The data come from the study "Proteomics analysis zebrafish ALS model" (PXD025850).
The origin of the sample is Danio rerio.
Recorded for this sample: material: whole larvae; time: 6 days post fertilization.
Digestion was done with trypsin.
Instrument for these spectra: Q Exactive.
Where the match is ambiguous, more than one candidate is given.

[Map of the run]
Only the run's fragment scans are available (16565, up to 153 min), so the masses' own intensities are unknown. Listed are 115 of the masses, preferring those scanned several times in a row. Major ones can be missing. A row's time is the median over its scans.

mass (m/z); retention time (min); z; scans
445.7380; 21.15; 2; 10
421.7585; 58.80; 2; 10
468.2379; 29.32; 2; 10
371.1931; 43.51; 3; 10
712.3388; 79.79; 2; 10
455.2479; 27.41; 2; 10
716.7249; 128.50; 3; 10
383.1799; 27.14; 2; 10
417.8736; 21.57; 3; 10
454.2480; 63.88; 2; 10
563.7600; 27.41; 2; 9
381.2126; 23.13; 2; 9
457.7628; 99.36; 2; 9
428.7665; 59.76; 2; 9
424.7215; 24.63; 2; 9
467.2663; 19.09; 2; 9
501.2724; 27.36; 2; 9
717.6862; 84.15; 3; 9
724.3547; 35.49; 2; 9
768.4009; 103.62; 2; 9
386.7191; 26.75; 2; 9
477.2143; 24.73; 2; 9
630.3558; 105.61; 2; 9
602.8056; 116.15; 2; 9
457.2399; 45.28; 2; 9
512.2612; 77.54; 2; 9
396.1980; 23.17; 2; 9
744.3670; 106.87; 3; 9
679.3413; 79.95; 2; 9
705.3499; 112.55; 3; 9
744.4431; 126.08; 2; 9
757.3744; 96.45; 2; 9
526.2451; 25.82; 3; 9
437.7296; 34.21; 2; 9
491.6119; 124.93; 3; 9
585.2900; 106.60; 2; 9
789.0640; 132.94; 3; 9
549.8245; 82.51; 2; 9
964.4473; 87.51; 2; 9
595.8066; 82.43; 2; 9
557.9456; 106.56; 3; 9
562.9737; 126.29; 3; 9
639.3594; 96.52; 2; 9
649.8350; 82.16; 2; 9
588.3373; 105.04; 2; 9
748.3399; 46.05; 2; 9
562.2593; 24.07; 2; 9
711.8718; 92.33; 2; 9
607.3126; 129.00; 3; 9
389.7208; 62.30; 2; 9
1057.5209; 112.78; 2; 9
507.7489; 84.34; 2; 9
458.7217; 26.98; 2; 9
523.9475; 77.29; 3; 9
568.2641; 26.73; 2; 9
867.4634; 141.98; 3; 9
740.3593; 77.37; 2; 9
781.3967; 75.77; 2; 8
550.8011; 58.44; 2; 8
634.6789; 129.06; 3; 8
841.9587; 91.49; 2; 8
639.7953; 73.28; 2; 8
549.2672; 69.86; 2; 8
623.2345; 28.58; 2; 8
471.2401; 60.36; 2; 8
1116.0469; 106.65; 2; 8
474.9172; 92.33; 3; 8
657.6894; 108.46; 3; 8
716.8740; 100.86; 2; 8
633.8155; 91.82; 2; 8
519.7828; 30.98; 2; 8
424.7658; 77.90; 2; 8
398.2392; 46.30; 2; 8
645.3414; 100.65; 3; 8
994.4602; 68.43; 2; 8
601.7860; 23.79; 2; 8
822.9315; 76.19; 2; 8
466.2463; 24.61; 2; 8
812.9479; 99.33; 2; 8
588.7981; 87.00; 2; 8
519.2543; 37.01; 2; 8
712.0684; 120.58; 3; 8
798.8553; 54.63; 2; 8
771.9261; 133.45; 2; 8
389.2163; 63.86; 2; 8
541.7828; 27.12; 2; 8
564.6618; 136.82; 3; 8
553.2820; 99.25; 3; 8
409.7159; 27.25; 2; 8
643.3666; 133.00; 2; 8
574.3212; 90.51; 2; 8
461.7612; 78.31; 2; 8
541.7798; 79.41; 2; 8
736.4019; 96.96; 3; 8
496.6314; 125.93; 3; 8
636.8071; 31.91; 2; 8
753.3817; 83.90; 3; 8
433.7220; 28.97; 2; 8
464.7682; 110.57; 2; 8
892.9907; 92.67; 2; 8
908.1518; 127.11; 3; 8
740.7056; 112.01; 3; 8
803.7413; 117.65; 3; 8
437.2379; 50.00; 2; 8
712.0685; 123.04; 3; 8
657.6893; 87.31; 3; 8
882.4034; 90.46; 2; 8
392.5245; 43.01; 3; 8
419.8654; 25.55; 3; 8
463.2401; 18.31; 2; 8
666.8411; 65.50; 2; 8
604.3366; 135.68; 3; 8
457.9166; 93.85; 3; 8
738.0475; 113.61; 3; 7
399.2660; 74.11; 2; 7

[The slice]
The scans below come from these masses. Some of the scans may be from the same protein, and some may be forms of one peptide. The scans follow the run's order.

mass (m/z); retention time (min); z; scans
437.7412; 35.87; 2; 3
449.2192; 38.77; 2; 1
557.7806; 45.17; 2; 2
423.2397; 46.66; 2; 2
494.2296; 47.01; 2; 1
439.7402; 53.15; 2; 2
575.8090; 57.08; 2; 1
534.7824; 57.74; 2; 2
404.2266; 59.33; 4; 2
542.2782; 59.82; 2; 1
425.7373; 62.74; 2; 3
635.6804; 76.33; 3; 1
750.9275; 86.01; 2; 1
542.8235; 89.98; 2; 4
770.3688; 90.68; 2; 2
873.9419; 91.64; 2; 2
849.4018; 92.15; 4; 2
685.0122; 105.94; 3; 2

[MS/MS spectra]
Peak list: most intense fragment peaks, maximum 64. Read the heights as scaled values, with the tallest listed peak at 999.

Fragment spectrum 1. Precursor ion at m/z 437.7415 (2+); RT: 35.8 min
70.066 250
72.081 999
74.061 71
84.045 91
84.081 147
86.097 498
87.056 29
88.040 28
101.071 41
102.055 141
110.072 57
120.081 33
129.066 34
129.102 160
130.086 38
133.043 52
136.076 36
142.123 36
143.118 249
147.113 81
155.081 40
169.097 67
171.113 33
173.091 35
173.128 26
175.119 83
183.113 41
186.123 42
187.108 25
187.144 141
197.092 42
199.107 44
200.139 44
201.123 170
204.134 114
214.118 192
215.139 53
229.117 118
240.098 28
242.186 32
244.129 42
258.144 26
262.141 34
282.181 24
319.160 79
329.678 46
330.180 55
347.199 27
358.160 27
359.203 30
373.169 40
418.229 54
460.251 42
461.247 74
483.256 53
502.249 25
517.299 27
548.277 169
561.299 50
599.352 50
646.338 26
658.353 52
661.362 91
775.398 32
Call: VNISNTAR [near certain, 99%]
Source protein: Titin isoform X4 (ttn.1, A0AC58GHI6)
Labelled peaks: 72.081 -> imm(V), 74.061 -> imm(T), 86.097 -> imm(L/I), 87.056 -> imm(N), 155.081 -> internal-TA-H2O, 173.091 -> internal-TA, 173.128 -> internal-IS-CO, 175.119 -> y1, 183.113 -> internal-IS-H2O, 186.123 -> a2, 197.092 -> b2-NH3, 201.123 -> internal-IS, 214.118 -> b2, 330.180 -> y3-NH3, 347.199 -> y3, 461.247 -> y4, 548.277 -> y5, 661.362 -> y6, 775.398 -> y7
Likely co-fragmented peptide: ITPTTPSR (2+, m/z 436.75): 215.139 -> b2, 359.203 -> y3, 460.251 -> y4, 561.299 -> y5, 658.353 -> y6

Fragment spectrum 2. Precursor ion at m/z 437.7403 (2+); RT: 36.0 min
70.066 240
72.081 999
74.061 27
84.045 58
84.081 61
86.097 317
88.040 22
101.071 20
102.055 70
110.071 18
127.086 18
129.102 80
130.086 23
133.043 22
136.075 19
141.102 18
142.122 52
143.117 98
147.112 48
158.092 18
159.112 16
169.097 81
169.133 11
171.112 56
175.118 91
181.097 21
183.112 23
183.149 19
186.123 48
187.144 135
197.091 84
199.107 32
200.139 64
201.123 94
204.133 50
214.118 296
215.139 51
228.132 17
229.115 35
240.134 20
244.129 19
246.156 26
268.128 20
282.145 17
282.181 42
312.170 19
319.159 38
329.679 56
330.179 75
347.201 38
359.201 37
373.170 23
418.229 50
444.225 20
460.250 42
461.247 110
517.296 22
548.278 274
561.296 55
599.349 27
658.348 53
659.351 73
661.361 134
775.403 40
Same precursor as scan 1 and at about the same time. Shared peaks include scan 1's b2, y1, y3, y4, y5, y6 and y7.
Call: VNISNTAR [near certain, 99%]
Source protein: Titin isoform X4 (ttn.1, A0AC58GHI6)
Labelled peaks: 72.081 -> imm(V), 74.061 -> imm(T), 86.097 -> imm(L/I), 158.092 -> y1-NH3, 175.118 -> y1, 183.112 -> internal-IS-H2O, 186.123 -> a2, 197.091 -> b2-NH3, 200.139 -> internal-NI-CO, 201.123 -> internal-IS, 214.118 -> b2, 228.132 -> internal-NI, 246.156 -> y2, 330.179 -> y3-NH3, 347.201 -> y3, 461.247 -> y4, 548.278 -> y5, 661.361 -> y6, 775.403 -> y7
Likely co-fragmented peptide: ITPTTPSR (2+, m/z 436.75): 215.139 -> b2, 359.201 -> y3, 460.250 -> y4, 561.296 -> y5, 658.348 -> y6

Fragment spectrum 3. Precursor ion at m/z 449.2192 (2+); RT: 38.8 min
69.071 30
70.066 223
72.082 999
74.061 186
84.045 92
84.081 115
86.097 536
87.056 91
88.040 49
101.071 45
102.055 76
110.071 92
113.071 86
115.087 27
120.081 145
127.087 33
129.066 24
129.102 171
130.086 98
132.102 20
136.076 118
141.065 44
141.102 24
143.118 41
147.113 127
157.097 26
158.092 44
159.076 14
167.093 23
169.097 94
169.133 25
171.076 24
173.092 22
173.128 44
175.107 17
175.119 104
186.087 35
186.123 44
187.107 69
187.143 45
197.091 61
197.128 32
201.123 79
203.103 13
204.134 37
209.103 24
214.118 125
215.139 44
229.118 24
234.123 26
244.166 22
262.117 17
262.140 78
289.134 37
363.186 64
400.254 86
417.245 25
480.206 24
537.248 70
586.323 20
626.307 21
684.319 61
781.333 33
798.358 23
Call: VNFSSTDK [near certain, 99%]
Source protein: Titin isoform X4 (ttn.1, A0AC58GHI6)
Labelled peaks: 72.082 -> imm(V), 74.061 -> imm(T), 84.081 -> imm(K-NH3), 87.056 -> imm(N), 88.040 -> imm(D), 120.081 -> imm(F), 129.102 -> y1-H2O, 130.086 -> y1-NH3, 147.113 -> y1, 186.123 -> a2, 197.091 -> b2-NH3, 214.118 -> b2, 262.140 -> y2, 363.186 -> y3, 537.248 -> y5, 684.319 -> y6, 781.333 -> y7-NH3, 798.358 -> y7

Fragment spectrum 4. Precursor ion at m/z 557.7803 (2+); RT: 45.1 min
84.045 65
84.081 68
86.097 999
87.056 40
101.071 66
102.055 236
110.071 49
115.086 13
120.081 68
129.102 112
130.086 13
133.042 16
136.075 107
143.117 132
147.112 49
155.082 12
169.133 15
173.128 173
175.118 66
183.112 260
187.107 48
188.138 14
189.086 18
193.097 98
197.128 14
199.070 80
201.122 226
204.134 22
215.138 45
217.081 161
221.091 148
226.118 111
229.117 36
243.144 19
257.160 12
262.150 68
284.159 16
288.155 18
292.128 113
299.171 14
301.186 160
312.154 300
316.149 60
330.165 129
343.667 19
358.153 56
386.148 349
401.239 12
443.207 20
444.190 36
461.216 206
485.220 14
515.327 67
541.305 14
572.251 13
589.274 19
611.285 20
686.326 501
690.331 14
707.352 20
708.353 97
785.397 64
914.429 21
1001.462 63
Call: ISEVPQC(cam)PGK [near certain, 99%]
Source protein: Titin isoform X4 (ttn.1, A0AC58GHI6)
Labelled peaks: 84.045 -> imm(E-H2O), 84.081 -> imm(K-NH3), 86.097 -> imm(L/I), 101.071 -> imm(Q), 102.055 -> imm(E), 129.102 -> y1-H2O, 130.086 -> y1-NH3, 133.042 -> imm(C(cam)), 147.112 -> y1, 155.082 -> internal-PG, 169.133 -> internal-VP-CO, 173.128 -> a2, 183.112 -> b2-H2O, 187.107 -> y2-NH3, 189.086 -> internal-SE-CO, 197.128 -> internal-VP, 199.070 -> internal-SE-H2O, 201.122 -> b2, 204.134 -> y2, 217.081 -> internal-SE, 226.118 -> internal-PQ, 229.117 -> internal-EV, 284.159 -> y3-NH3, 301.186 -> y3, 312.154 -> b3-H2O, 316.149 -> internal-SEV, 330.165 -> b3, 343.667 -> y6^2, 386.148 -> internal-PQC(cam), 443.207 -> y4-H2O, 444.190 -> y4-NH3, 461.216 -> y4, 572.251 -> y5-NH3, 589.274 -> y5, 686.326 -> y6, 785.397 -> y7, 914.429 -> y8, 1001.462 -> y9

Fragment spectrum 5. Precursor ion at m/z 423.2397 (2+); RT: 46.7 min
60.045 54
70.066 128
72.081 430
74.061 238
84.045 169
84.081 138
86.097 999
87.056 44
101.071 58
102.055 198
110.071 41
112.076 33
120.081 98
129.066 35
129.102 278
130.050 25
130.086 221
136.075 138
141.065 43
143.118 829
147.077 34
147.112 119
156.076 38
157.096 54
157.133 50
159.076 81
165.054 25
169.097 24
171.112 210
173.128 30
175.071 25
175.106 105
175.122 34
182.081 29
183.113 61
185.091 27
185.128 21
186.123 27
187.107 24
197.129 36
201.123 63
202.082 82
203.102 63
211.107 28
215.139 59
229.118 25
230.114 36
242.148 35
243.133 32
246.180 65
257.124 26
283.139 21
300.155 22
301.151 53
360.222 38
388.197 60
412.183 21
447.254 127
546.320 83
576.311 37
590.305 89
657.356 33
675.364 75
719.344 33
Call: GLEVSNVK [very likely, 95%]
Source protein: Titin isoform X4 (ttn.1, A0AC58GHI6)
Labelled peaks: 60.045 -> imm(S), 72.081 -> imm(V), 84.045 -> imm(E-H2O), 84.081 -> imm(K-NH3), 86.097 -> imm(L/I), 87.056 -> imm(N), 102.055 -> imm(E), 129.102 -> y1-H2O, 130.086 -> y1-NH3, 143.118 -> a2, 147.112 -> y1, 169.097 -> internal-VS-H2O, 171.112 -> b2, 187.107 -> internal-VS, 201.123 -> internal-EV-CO, 202.082 -> internal-SN, 211.107 -> internal-EV-H2O, 215.139 -> internal-LE-CO, 229.118 -> internal-EV, 243.133 -> internal-LE, 246.180 -> y2, 283.139 -> internal-VSN-H2O, 300.155 -> b3, 301.151 -> internal-VSN, 360.222 -> y3, 447.254 -> y4, 546.320 -> y5, 657.356 -> y6-H2O, 675.364 -> y6

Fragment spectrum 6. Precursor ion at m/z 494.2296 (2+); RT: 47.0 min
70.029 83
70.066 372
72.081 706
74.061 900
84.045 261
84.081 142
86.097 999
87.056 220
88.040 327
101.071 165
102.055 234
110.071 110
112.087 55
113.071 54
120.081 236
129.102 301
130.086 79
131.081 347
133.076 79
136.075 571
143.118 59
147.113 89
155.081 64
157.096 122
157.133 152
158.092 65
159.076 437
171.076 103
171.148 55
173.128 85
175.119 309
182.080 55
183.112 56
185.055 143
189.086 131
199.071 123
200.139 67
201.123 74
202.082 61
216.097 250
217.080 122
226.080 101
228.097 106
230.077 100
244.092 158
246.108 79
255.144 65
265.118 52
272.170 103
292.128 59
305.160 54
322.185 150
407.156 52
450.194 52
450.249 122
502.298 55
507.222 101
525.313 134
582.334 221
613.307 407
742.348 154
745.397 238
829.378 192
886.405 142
Call: TGSEYQFR [near certain, 99%]
Source protein: Titin isoform X4 (ttn.1, A0AC58GHI6)
Labelled peaks: 74.061 -> a1, 84.045 -> imm(E-H2O), 101.071 -> imm(Q), 102.055 -> imm(E), 112.087 -> imm(R-NH3), 120.081 -> imm(F), 131.081 -> a2, 136.075 -> imm(Y), 158.092 -> y1-NH3, 159.076 -> b2, 175.119 -> y1, 228.097 -> b3-H2O, 246.108 -> b3, 305.160 -> y2-NH3, 322.185 -> y2, 450.249 -> y3, 613.307 -> y4, 742.348 -> y5, 829.378 -> y6, 886.405 -> y7

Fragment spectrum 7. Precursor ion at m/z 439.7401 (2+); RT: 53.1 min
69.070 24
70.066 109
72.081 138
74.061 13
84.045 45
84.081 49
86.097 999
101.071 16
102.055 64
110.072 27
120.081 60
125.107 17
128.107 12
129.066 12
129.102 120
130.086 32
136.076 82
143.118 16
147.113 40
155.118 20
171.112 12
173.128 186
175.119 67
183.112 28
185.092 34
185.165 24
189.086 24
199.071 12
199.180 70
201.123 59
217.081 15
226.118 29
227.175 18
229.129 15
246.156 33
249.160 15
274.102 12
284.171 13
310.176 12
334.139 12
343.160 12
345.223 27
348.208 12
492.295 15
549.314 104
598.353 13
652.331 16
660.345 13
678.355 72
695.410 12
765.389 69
Call: LSEGFVAR [toss-up, 50%]; else ISEGFVAR [toss-up, 50%]
Source protein: Titin isoform X4 (ttn.1, A0AC58GHI6)
Labelled peaks (best match): 72.081 -> imm(V), 84.045 -> imm(E-H2O), 86.097 -> imm(L/I), 102.055 -> imm(E), 120.081 -> imm(F), 143.118 -> internal-VA-CO, 171.112 -> internal-VA, 173.128 -> a2, 175.119 -> y1, 183.112 -> b2-H2O, 189.086 -> internal-SE-CO, 199.071 -> internal-SE-H2O, 201.123 -> b2, 217.081 -> internal-SE, 229.129 -> y2-NH3, 246.156 -> y2, 274.102 -> internal-SEG, 334.139 -> internal-EGF, 345.223 -> y3, 492.295 -> y4, 549.314 -> y5, 660.345 -> y6-H2O, 678.355 -> y6, 765.389 -> y7

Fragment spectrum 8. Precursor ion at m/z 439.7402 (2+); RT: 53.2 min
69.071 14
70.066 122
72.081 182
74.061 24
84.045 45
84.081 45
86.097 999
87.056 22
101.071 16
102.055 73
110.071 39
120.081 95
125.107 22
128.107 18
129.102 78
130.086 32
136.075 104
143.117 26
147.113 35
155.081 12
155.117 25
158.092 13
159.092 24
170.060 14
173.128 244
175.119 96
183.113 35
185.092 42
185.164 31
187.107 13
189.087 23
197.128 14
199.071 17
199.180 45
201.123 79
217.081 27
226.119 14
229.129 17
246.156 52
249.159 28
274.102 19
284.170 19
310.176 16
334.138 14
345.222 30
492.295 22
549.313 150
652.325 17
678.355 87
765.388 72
Call: LSEGFVAR [toss-up, 50%]; else ISEGFVAR [toss-up, 50%]
Source protein: Titin isoform X4 (ttn.1, A0AC58GHI6)
Labelled peaks (best match): 72.081 -> imm(V), 84.045 -> imm(E-H2O), 86.097 -> imm(L/I), 102.055 -> imm(E), 120.081 -> imm(F), 158.092 -> y1-NH3, 173.128 -> a2, 175.119 -> y1, 183.113 -> b2-H2O, 189.087 -> internal-SE-CO, 199.071 -> internal-SE-H2O, 201.123 -> b2, 217.081 -> internal-SE, 229.129 -> y2-NH3, 246.156 -> y2, 274.102 -> internal-SEG, 334.138 -> internal-EGF, 345.222 -> y3, 492.295 -> y4, 549.313 -> y5, 678.355 -> y6, 765.388 -> y7

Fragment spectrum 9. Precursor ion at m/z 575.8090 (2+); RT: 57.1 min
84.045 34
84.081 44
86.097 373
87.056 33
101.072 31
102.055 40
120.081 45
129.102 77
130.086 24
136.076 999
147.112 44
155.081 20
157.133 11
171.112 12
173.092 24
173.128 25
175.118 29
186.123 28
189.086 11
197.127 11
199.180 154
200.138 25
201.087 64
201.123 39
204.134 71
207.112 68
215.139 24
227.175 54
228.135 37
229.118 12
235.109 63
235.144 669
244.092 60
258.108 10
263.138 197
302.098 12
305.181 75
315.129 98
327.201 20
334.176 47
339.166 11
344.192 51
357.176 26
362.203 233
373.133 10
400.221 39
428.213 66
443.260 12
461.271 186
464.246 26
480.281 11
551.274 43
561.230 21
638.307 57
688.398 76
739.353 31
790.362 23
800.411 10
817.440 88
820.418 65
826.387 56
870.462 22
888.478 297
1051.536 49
Call: VYAENIVGTGK [near certain, 99%]
Source protein: Titin isoform X4 (ttn.1, A0AC58GHI6)
Labelled peaks: 84.045 -> imm(E-H2O), 84.081 -> imm(K-NH3), 86.097 -> imm(L/I), 87.056 -> imm(N), 102.055 -> imm(E), 129.102 -> y1-H2O, 130.086 -> y1-NH3, 136.076 -> imm(Y), 147.112 -> y1, 173.092 -> internal-AE-CO, 186.123 -> y2-H2O, 200.138 -> internal-NI-CO, 201.087 -> internal-AE, 204.134 -> y2, 207.112 -> internal-YA-CO, 228.135 -> internal-NI, 235.109 -> internal-YA, 235.144 -> a2, 244.092 -> internal-EN, 263.138 -> b2, 305.181 -> y3, 315.129 -> internal-AEN, 327.201 -> internal-NIV, 334.176 -> b3, 339.166 -> internal-ENI-H2O, 344.192 -> y4-H2O, 357.176 -> internal-ENI, 362.203 -> y4, 400.221 -> y8-H2O^2, 428.213 -> internal-AENI, 443.260 -> y5-H2O, 461.271 -> y5, 688.398 -> y7, 800.411 -> y8-NH3, 817.440 -> y8, 870.462 -> y9-H2O, 888.478 -> y9, 1051.536 -> y10
Likely co-fragmented peptide: LLDGEATTVSTSSSTTR (3+, m/z 575.96): 175.118 -> y1, 227.175 -> b2, 464.246 -> y4, 551.274 -> y5, 638.307 -> y6, 739.353 -> y7, 826.387 -> y8

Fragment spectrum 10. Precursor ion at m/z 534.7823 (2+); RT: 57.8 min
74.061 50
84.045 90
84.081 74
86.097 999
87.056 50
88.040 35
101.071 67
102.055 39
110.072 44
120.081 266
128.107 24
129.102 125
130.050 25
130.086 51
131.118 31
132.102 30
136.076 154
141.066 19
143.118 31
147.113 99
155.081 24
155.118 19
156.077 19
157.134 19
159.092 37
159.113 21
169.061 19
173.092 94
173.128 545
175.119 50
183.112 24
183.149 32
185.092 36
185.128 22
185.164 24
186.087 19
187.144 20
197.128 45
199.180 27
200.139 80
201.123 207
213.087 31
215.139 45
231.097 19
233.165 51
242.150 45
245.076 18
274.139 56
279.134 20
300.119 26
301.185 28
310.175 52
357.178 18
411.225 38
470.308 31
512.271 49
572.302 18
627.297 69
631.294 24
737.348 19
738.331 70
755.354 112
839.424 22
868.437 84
Call: SLIQDTTYK [near certain, 99%]
Source protein: Titin isoform X4 (ttn.1, A0AC58GHI6)
Labelled peaks: 74.061 -> imm(T), 84.045 -> imm(Q-NH3), 84.081 -> imm(K-NH3), 86.097 -> imm(L/I), 88.040 -> imm(D), 101.071 -> imm(Q), 129.102 -> y1-H2O, 130.086 -> y1-NH3, 136.076 -> imm(Y), 147.113 -> y1, 173.128 -> a2, 183.112 -> b2-H2O, 201.123 -> b2, 242.150 -> internal-IQ, 310.175 -> y2, 357.178 -> internal-IQD, 411.225 -> y3, 512.271 -> y4, 627.297 -> y5, 737.348 -> y6-H2O, 738.331 -> y6-NH3, 755.354 -> y6, 868.437 -> y7

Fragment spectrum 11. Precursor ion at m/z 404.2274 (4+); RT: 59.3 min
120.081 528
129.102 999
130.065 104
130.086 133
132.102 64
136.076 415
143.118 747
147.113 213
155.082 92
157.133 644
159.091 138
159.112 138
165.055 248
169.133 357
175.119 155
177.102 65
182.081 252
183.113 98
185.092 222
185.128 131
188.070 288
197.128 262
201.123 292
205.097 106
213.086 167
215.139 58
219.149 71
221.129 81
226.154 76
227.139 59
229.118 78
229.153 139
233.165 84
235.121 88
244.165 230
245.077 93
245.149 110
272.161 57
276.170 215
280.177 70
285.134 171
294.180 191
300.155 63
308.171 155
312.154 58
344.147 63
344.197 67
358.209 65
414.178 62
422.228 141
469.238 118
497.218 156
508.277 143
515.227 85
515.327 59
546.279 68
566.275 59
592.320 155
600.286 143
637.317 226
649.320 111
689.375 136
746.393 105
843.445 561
Call: ALDPVFKPGPPHNPK [near certain, 99%]
Source protein: Titin isoform X4 (ttn.1, A0AC58GHI6)
Labelled peaks: 120.081 -> imm(F), 129.102 -> y1-H2O, 130.086 -> y1-NH3, 147.113 -> y1, 157.133 -> a2, 185.128 -> b2, 226.154 -> y2-H2O, 227.139 -> y2-NH3, 244.165 -> y2, 272.161 -> a3, 300.155 -> b3, 312.154 -> internal-DPV, 344.197 -> internal-PVF, 358.209 -> y3, 422.228 -> y8^2, 592.320 -> y5, 600.286 -> internal-PGPPHN, 689.375 -> y6, 746.393 -> y7, 843.445 -> y8

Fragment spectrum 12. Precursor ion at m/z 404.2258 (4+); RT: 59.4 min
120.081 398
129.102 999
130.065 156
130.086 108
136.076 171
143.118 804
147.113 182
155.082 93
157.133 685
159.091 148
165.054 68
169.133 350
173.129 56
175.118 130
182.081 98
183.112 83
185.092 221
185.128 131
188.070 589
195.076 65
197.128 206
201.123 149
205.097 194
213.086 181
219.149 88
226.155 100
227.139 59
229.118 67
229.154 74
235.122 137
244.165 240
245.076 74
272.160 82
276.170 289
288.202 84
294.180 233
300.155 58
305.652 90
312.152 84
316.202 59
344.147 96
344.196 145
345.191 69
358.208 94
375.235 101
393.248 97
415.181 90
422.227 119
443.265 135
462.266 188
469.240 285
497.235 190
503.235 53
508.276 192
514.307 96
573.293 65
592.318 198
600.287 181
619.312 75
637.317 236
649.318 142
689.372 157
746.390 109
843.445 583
The same precursor as scan 11 and at about the same time. Shared peaks include that scan's y1, y2, y3, y5, y6, y7, y8 and y8^2.
Call: ALDPVFKPGPPHNPK [near certain, 99%]
Source protein: Titin isoform X4 (ttn.1, A0AC58GHI6)
Labelled peaks: 120.081 -> imm(F), 129.102 -> y1-H2O, 130.086 -> y1-NH3, 147.113 -> y1, 157.133 -> a2, 185.128 -> b2, 226.155 -> y2-H2O, 227.139 -> y2-NH3, 244.165 -> y2, 272.160 -> a3, 300.155 -> b3, 312.152 -> internal-DPV, 344.196 -> internal-PVF, 345.191 -> y6^2, 358.208 -> y3, 375.235 -> internal-VFK, 422.227 -> y8^2, 592.318 -> y5, 600.287 -> internal-PGPPHN, 689.372 -> y6, 746.390 -> y7, 843.445 -> y8

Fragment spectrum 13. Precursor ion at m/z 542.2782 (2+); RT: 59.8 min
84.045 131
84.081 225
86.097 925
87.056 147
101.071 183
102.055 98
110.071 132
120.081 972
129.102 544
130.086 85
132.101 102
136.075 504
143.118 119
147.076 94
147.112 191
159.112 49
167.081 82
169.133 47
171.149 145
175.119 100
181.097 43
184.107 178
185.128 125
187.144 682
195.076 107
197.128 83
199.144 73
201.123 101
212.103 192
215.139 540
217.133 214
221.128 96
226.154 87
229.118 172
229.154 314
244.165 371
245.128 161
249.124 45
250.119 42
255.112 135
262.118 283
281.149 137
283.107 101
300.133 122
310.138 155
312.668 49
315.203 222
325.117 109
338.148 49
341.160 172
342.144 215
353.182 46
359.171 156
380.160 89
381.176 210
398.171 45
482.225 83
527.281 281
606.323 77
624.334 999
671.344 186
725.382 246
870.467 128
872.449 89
Call: NPFTPPDAPK [near certain, 99%]
Source protein: Titin isoform X4 (ttn.1, A0AC58GHI6)
Labelled peaks: 84.081 -> imm(K-NH3), 87.056 -> a1, 120.081 -> imm(F), 129.102 -> y1-H2O, 130.086 -> y1-NH3, 147.112 -> y1, 184.107 -> a2, 195.076 -> b2-NH3, 212.103 -> b2, 226.154 -> y2-H2O, 244.165 -> y2, 310.138 -> internal-PPD, 312.668 -> y6^2, 315.203 -> y3, 341.160 -> b3-H2O, 342.144 -> b3-NH3, 359.171 -> b3, 381.176 -> internal-PPDA, 527.281 -> y5, 606.323 -> y6-H2O, 624.334 -> y6, 725.382 -> y7, 872.449 -> y8

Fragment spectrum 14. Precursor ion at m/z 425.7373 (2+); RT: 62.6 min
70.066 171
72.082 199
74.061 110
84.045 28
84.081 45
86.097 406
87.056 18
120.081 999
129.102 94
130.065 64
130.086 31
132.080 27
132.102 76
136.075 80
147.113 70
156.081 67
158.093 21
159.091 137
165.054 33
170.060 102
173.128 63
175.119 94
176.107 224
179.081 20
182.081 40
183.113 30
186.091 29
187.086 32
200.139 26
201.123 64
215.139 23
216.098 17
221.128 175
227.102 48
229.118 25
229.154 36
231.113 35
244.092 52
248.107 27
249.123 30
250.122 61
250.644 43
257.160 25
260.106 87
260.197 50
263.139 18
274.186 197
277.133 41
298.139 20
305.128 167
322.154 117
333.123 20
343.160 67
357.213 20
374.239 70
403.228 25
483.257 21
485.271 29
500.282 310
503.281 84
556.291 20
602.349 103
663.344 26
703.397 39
Call: FTVENLK [near certain, 99%]
Source protein: Titin isoform X4 (ttn.1, A0AC58GHI6)
Labelled peaks: 72.082 -> imm(V), 74.061 -> imm(T), 84.045 -> imm(E-H2O), 84.081 -> imm(K-NH3), 86.097 -> imm(L/I), 87.056 -> imm(N), 120.081 -> imm(F), 129.102 -> y1-H2O, 130.086 -> y1-NH3, 147.113 -> y1, 173.128 -> internal-TV-CO, 183.113 -> internal-TV-H2O, 201.123 -> internal-TV, 216.098 -> internal-EN-CO, 221.128 -> a2, 229.118 -> internal-VE, 231.113 -> b2-H2O, 244.092 -> internal-EN, 249.123 -> b2, 260.197 -> y2, 343.160 -> internal-VEN, 357.213 -> y3-NH3, 374.239 -> y3, 485.271 -> y4-H2O, 503.281 -> y4, 602.349 -> y5, 703.397 -> y6

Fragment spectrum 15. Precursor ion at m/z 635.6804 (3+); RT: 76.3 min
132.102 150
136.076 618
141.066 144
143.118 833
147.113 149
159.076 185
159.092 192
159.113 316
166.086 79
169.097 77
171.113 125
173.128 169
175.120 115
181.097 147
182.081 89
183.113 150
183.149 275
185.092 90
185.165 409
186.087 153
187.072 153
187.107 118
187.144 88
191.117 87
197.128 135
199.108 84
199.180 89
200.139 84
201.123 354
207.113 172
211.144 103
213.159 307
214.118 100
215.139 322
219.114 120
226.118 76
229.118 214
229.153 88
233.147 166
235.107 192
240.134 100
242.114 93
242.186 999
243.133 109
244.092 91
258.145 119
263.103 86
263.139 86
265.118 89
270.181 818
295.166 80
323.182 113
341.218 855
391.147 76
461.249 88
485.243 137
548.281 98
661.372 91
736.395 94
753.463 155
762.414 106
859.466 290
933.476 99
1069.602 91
Call: IDADVHGKPIPTISWQK [near certain, 99%]
Source protein: Titin isoform X4 (ttn.1, A0AC58GHI6)
Labelled peaks: 147.113 -> y1, 159.092 -> imm(W), 201.123 -> a2, 229.118 -> b2, 258.145 -> y2-NH3, 461.249 -> y3, 548.281 -> y4, 661.372 -> y5, 762.414 -> y6, 859.466 -> y7, 933.476 -> b9, 1069.602 -> y9

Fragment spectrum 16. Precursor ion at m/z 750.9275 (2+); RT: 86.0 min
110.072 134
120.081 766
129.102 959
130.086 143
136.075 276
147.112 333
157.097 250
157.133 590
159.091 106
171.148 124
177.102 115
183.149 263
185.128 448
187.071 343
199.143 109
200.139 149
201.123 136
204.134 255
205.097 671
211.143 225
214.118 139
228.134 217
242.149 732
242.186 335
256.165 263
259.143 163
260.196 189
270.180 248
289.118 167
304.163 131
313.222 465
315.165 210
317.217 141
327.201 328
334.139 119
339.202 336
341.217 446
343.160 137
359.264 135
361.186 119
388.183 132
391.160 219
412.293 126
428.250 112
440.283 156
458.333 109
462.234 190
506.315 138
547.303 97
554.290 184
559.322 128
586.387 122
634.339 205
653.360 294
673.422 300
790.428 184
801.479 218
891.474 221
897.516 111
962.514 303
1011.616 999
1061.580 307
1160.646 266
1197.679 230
Call: FGVGEPLQSGAVVIK [near certain, 99%]
Source protein: Titin isoform X4 (ttn.1, A0AC58GHI6)
Labelled peaks: 120.081 -> imm(F), 129.102 -> y1-H2O, 130.086 -> y1-NH3, 147.112 -> y1, 177.102 -> a2, 205.097 -> b2, 214.118 -> internal-GVG, 228.134 -> internal-GAV, 242.186 -> y2-H2O, 260.196 -> y2, 270.180 -> internal-AVV, 304.163 -> b3, 315.165 -> internal-SGAV, 327.201 -> internal-GAVV, 339.202 -> internal-PLQ, 343.160 -> internal-GVGE, 359.264 -> y3, 361.186 -> b4, 458.333 -> y4, 506.315 -> y10^2, 554.290 -> internal-PLQSGA, 586.387 -> y6, 673.422 -> y7, 801.479 -> y8, 1011.616 -> y10, 1197.679 -> y12
Likely co-fragmented peptide: AIGVVVATGVSTEIGK (2+, m/z 750.93): 185.128 -> b2, 204.134 -> y2, 242.149 -> b3, 317.217 -> y3, 341.217 -> b4, 440.283 -> b5, 547.303 -> y5, 634.339 -> y6, 790.428 -> y8, 891.474 -> y9, 962.514 -> y10, 1061.580 -> y11, 1160.646 -> y12

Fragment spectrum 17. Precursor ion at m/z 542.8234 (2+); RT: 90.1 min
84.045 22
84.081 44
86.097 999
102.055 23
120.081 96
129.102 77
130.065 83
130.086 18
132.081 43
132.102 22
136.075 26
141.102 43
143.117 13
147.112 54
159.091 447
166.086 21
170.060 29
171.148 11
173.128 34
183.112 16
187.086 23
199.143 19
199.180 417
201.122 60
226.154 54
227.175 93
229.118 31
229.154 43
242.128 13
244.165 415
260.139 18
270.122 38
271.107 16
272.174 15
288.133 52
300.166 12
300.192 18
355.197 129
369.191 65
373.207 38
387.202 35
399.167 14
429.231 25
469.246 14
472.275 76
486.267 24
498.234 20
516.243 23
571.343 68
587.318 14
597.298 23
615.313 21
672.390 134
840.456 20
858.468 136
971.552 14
Call: LLWTVVEPK [near certain, 99%]
Source protein: Titin isoform X4 (ttn.1, A0AC58GHI6)
Labelled peaks: 84.045 -> imm(E-H2O), 84.081 -> imm(K-NH3), 86.097 -> imm(L/I), 102.055 -> imm(E), 129.102 -> y1-H2O, 130.086 -> y1-NH3, 147.112 -> y1, 159.091 -> imm(W), 171.148 -> internal-VV-CO, 173.128 -> internal-TV-CO, 183.112 -> internal-TV-H2O, 199.143 -> internal-VV, 199.180 -> a2, 201.122 -> internal-TV, 226.154 -> y2-H2O, 227.175 -> b2, 229.118 -> internal-VE, 244.165 -> y2, 260.139 -> internal-WT-CO, 270.122 -> internal-WT-H2O, 288.133 -> internal-WT, 300.192 -> internal-TVV, 355.197 -> y3-H2O, 369.191 -> internal-WTV-H2O, 373.207 -> y3, 387.202 -> internal-WTV, 429.231 -> internal-TVVE, 472.275 -> y4, 486.267 -> internal-WTVV, 571.343 -> y5, 672.390 -> y6, 840.456 -> y7-H2O, 858.468 -> y7, 971.552 -> y8

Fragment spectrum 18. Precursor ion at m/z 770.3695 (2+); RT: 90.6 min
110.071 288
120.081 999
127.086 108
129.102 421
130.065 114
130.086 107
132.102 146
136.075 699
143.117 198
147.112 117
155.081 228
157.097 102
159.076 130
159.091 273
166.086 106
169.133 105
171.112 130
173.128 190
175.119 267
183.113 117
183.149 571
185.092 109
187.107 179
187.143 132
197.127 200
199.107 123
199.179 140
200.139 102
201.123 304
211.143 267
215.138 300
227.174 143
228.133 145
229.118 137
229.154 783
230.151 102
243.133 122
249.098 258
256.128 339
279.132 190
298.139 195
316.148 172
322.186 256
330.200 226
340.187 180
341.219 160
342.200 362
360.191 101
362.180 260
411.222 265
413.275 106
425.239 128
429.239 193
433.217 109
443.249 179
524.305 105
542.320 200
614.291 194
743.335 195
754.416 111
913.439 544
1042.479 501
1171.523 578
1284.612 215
Call: TGPLEEGIEYEFR [near certain, 99%]
Source protein: Titin isoform X4 (ttn.1, A0AC58GHI6)
Labelled peaks: 120.081 -> imm(F), 136.075 -> imm(Y), 159.076 -> b2, 175.119 -> y1, 228.133 -> a3, 256.128 -> b3, 322.186 -> y2, 340.187 -> internal-PLE, 433.217 -> y3-H2O, 614.291 -> y4, 743.335 -> y5, 913.439 -> y7, 1042.479 -> y8, 1171.523 -> y9, 1284.612 -> y10

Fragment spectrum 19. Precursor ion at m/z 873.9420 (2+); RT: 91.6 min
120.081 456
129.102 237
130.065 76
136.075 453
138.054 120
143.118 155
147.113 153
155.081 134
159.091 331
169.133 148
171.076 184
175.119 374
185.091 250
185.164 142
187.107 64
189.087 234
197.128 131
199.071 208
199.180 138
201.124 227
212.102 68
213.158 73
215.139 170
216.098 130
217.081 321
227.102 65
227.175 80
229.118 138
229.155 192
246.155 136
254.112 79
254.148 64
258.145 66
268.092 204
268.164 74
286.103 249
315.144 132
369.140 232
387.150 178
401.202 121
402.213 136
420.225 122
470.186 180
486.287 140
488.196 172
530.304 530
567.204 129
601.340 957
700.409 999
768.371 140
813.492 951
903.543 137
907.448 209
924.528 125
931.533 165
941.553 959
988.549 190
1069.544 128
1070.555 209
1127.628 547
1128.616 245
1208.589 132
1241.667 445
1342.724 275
Call: DTSTTNWQIVAGNLAR [near certain, 99%]
Source protein: Titin isoform X4 (ttn.1, A0AC58GHI6)
Labelled peaks: 159.091 -> imm(W), 175.119 -> y1, 185.164 -> internal-IV-CO, 189.087 -> a2, 199.071 -> b2-H2O, 213.158 -> internal-IV, 216.098 -> internal-TN, 217.081 -> b2, 246.155 -> y2, 286.103 -> b3-H2O, 315.144 -> internal-WQ, 387.150 -> b4-H2O, 488.196 -> b5-H2O, 530.304 -> y5, 601.340 -> y6, 700.409 -> y7, 813.492 -> y8, 924.528 -> y9-NH3, 941.553 -> y9, 1127.628 -> y10, 1241.667 -> y11, 1342.724 -> y12

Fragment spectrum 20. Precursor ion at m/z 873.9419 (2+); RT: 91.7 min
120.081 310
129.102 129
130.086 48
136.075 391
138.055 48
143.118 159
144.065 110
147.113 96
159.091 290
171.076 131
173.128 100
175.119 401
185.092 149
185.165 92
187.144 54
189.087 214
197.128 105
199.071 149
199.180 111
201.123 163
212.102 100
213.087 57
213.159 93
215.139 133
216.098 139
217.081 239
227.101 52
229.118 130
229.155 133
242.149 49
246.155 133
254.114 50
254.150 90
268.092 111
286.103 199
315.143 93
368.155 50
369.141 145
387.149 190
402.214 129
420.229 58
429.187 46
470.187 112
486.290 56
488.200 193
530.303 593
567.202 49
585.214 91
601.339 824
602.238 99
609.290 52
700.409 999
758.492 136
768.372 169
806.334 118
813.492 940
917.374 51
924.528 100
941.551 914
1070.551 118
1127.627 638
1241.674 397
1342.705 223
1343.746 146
The same precursor as scan 19 and at about the same time. The peaks in common include that scan's y2, y5, y6, y7, y8, y9, y10 and y11.
Call: DTSTTNWQIVAGNLAR [near certain, 99%]
Source protein: Titin isoform X4 (ttn.1, A0AC58GHI6)
Labelled peaks: 159.091 -> imm(W), 175.119 -> y1, 185.165 -> internal-IV-CO, 189.087 -> a2, 199.071 -> b2-H2O, 213.159 -> internal-IV, 216.098 -> internal-TN, 217.081 -> b2, 242.149 -> internal-QI, 246.155 -> y2, 286.103 -> b3-H2O, 315.143 -> internal-WQ, 387.149 -> b4-H2O, 429.187 -> internal-NWQ, 488.200 -> b5-H2O, 530.303 -> y5, 601.339 -> y6, 602.238 -> b6-H2O, 700.409 -> y7, 806.334 -> b7, 813.492 -> y8, 924.528 -> y9-NH3, 941.551 -> y9, 1127.627 -> y10, 1241.674 -> y11

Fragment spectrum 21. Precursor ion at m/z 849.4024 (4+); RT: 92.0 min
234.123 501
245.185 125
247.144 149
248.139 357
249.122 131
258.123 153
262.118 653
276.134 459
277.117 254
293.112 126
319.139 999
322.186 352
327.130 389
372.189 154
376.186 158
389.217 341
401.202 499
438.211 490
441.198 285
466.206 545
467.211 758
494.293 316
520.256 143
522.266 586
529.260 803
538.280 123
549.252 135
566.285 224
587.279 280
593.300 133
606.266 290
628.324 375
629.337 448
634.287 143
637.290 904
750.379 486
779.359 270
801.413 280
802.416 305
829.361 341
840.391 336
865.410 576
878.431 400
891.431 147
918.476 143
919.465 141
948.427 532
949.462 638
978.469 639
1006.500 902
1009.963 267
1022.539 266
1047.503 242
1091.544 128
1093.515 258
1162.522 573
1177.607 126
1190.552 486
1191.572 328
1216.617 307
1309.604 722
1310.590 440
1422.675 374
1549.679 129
Call: LGVGEHADVAGPIC(cam)PEDKTEEPDLDIDAEFR [near certain, 99%]
Source protein: Titin isoform X4 (ttn.1, A0AC58GHI6)
Labelled peaks: 322.186 -> y2, 441.198 -> internal-PDLD, 522.266 -> y4, 587.279 -> y10-NH3^2, 593.300 -> b6, 637.290 -> y5, 750.379 -> y6, 779.359 -> b8, 865.410 -> y7, 878.431 -> b9, 949.462 -> b10, 978.469 -> y8, 1006.500 -> b11, 1009.963 -> y17^2, 1093.515 -> y9, 1190.552 -> y10, 1216.617 -> b13, 1549.679 -> y13

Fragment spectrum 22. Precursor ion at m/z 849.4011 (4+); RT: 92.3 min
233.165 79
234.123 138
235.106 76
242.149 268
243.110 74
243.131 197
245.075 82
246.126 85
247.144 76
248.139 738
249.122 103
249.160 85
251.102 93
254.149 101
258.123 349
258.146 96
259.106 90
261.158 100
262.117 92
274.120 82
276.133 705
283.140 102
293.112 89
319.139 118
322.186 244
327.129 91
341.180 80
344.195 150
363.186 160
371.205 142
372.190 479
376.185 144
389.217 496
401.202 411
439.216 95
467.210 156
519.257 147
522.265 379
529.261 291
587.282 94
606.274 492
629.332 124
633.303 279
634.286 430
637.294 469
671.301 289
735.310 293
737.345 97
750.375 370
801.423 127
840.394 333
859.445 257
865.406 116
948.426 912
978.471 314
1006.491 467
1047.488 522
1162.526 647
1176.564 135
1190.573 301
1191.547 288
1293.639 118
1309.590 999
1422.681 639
The same precursor as scan 21 and at about the same time. The peaks in common include that scan's b11, y2, y4, y5, y6, y7, y8 and y10.
Call: LGVGEHADVAGPIC(cam)PEDKTEEPDLDIDAEFR [very likely, 90%]
Source protein: Titin isoform X4 (ttn.1, A0AC58GHI6)
Labelled peaks: 322.186 -> y2, 522.265 -> y4, 587.282 -> y10-NH3^2, 637.294 -> y5, 750.375 -> y6, 865.406 -> y7, 978.471 -> y8, 1006.491 -> b11, 1190.573 -> y10

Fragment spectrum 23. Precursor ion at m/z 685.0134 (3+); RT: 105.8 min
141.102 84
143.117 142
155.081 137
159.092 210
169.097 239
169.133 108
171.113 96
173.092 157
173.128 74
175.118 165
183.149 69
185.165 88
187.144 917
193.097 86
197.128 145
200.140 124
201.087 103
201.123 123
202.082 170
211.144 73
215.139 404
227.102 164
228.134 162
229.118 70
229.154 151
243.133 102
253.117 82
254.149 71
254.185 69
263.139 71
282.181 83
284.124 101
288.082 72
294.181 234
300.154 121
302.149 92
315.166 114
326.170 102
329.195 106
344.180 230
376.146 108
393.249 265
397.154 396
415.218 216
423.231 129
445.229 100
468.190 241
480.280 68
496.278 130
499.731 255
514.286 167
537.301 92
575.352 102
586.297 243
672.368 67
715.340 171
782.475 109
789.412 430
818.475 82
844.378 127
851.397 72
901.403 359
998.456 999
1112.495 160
Call: TLEAVISNLNPGEEYTFR [near certain, 99%]
Source protein: Titin isoform X4 (ttn.1, A0AC58GHI6)
Labelled peaks: 143.117 -> internal-AV-CO, 155.081 -> internal-PG, 171.113 -> internal-AV, 173.092 -> internal-EA-CO, 173.128 -> internal-IS-CO, 175.118 -> y1, 187.144 -> a2, 197.128 -> b2-H2O, 200.140 -> internal-NL-CO, 201.087 -> internal-EA, 201.123 -> internal-IS, 202.082 -> internal-SN, 215.139 -> b2, 228.134 -> internal-NL, 243.133 -> internal-LE, 284.124 -> internal-PGE, 300.154 -> internal-EAV, 315.166 -> internal-ISN, 326.170 -> b3-H2O, 344.180 -> b3, 415.218 -> b4, 423.231 -> y3, 496.278 -> b5-H2O, 499.731 -> y8^2, 514.286 -> b5, 586.297 -> y4, 715.340 -> y5, 844.378 -> y6, 901.403 -> y7, 998.456 -> y8, 1112.495 -> y9

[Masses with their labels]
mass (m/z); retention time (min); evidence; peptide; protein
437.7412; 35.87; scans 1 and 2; VNISNTAR; ttn.1
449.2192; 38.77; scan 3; VNFSSTDK; ttn.1
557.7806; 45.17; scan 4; ISEVPQC(cam)PGK; ttn.1
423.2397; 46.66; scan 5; GLEVSNVK; ttn.1
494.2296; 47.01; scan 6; TGSEYQFR; ttn.1
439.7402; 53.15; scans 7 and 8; LSEGFVAR (I or L uncertain); ttn.1
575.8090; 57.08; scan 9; VYAENIVGTGK; ttn.1
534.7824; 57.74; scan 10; SLIQDTTYK; ttn.1
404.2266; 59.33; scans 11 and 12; ALDPVFKPGPPHNPK; ttn.1
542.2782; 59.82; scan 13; NPFTPPDAPK; ttn.1
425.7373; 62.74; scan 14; FTVENLK; ttn.1
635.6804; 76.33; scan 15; IDADVHGKPIPTISWQK; ttn.1
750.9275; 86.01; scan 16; FGVGEPLQSGAVVIK; ttn.1
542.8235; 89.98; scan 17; LLWTVVEPK; ttn.1
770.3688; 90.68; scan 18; TGPLEEGIEYEFR; ttn.1
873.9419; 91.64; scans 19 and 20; DTSTTNWQIVAGNLAR; ttn.1
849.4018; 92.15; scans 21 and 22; LGVGEHADVAGPIC(cam)PEDKTEEPDLDIDAEFR; ttn.1
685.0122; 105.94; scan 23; TLEAVISNLNPGEEYTFR; ttn.1

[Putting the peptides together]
- Scans 1, 2, 3, 4, 5, 6, 7, 8, 9, 10, 11, 12, 13, 14, 15, 16, 17, 18, 19, 20, 21, 22 and 23: 18 peptides of Titin isoform X4 (ttn.1, A0AC58GHI6). These scans cover residues 16485-16492, 16573-16588, 16598-16605, 16684-16692, 16706-16716, 16720-16727, 16854-16870, 16973-16981, 17008-17040, 17122-17136, 17208-17214, 17229-17259, 17437-17446, 17495-17512, 17586-17593 and 17794-17806 of its 27519 residues.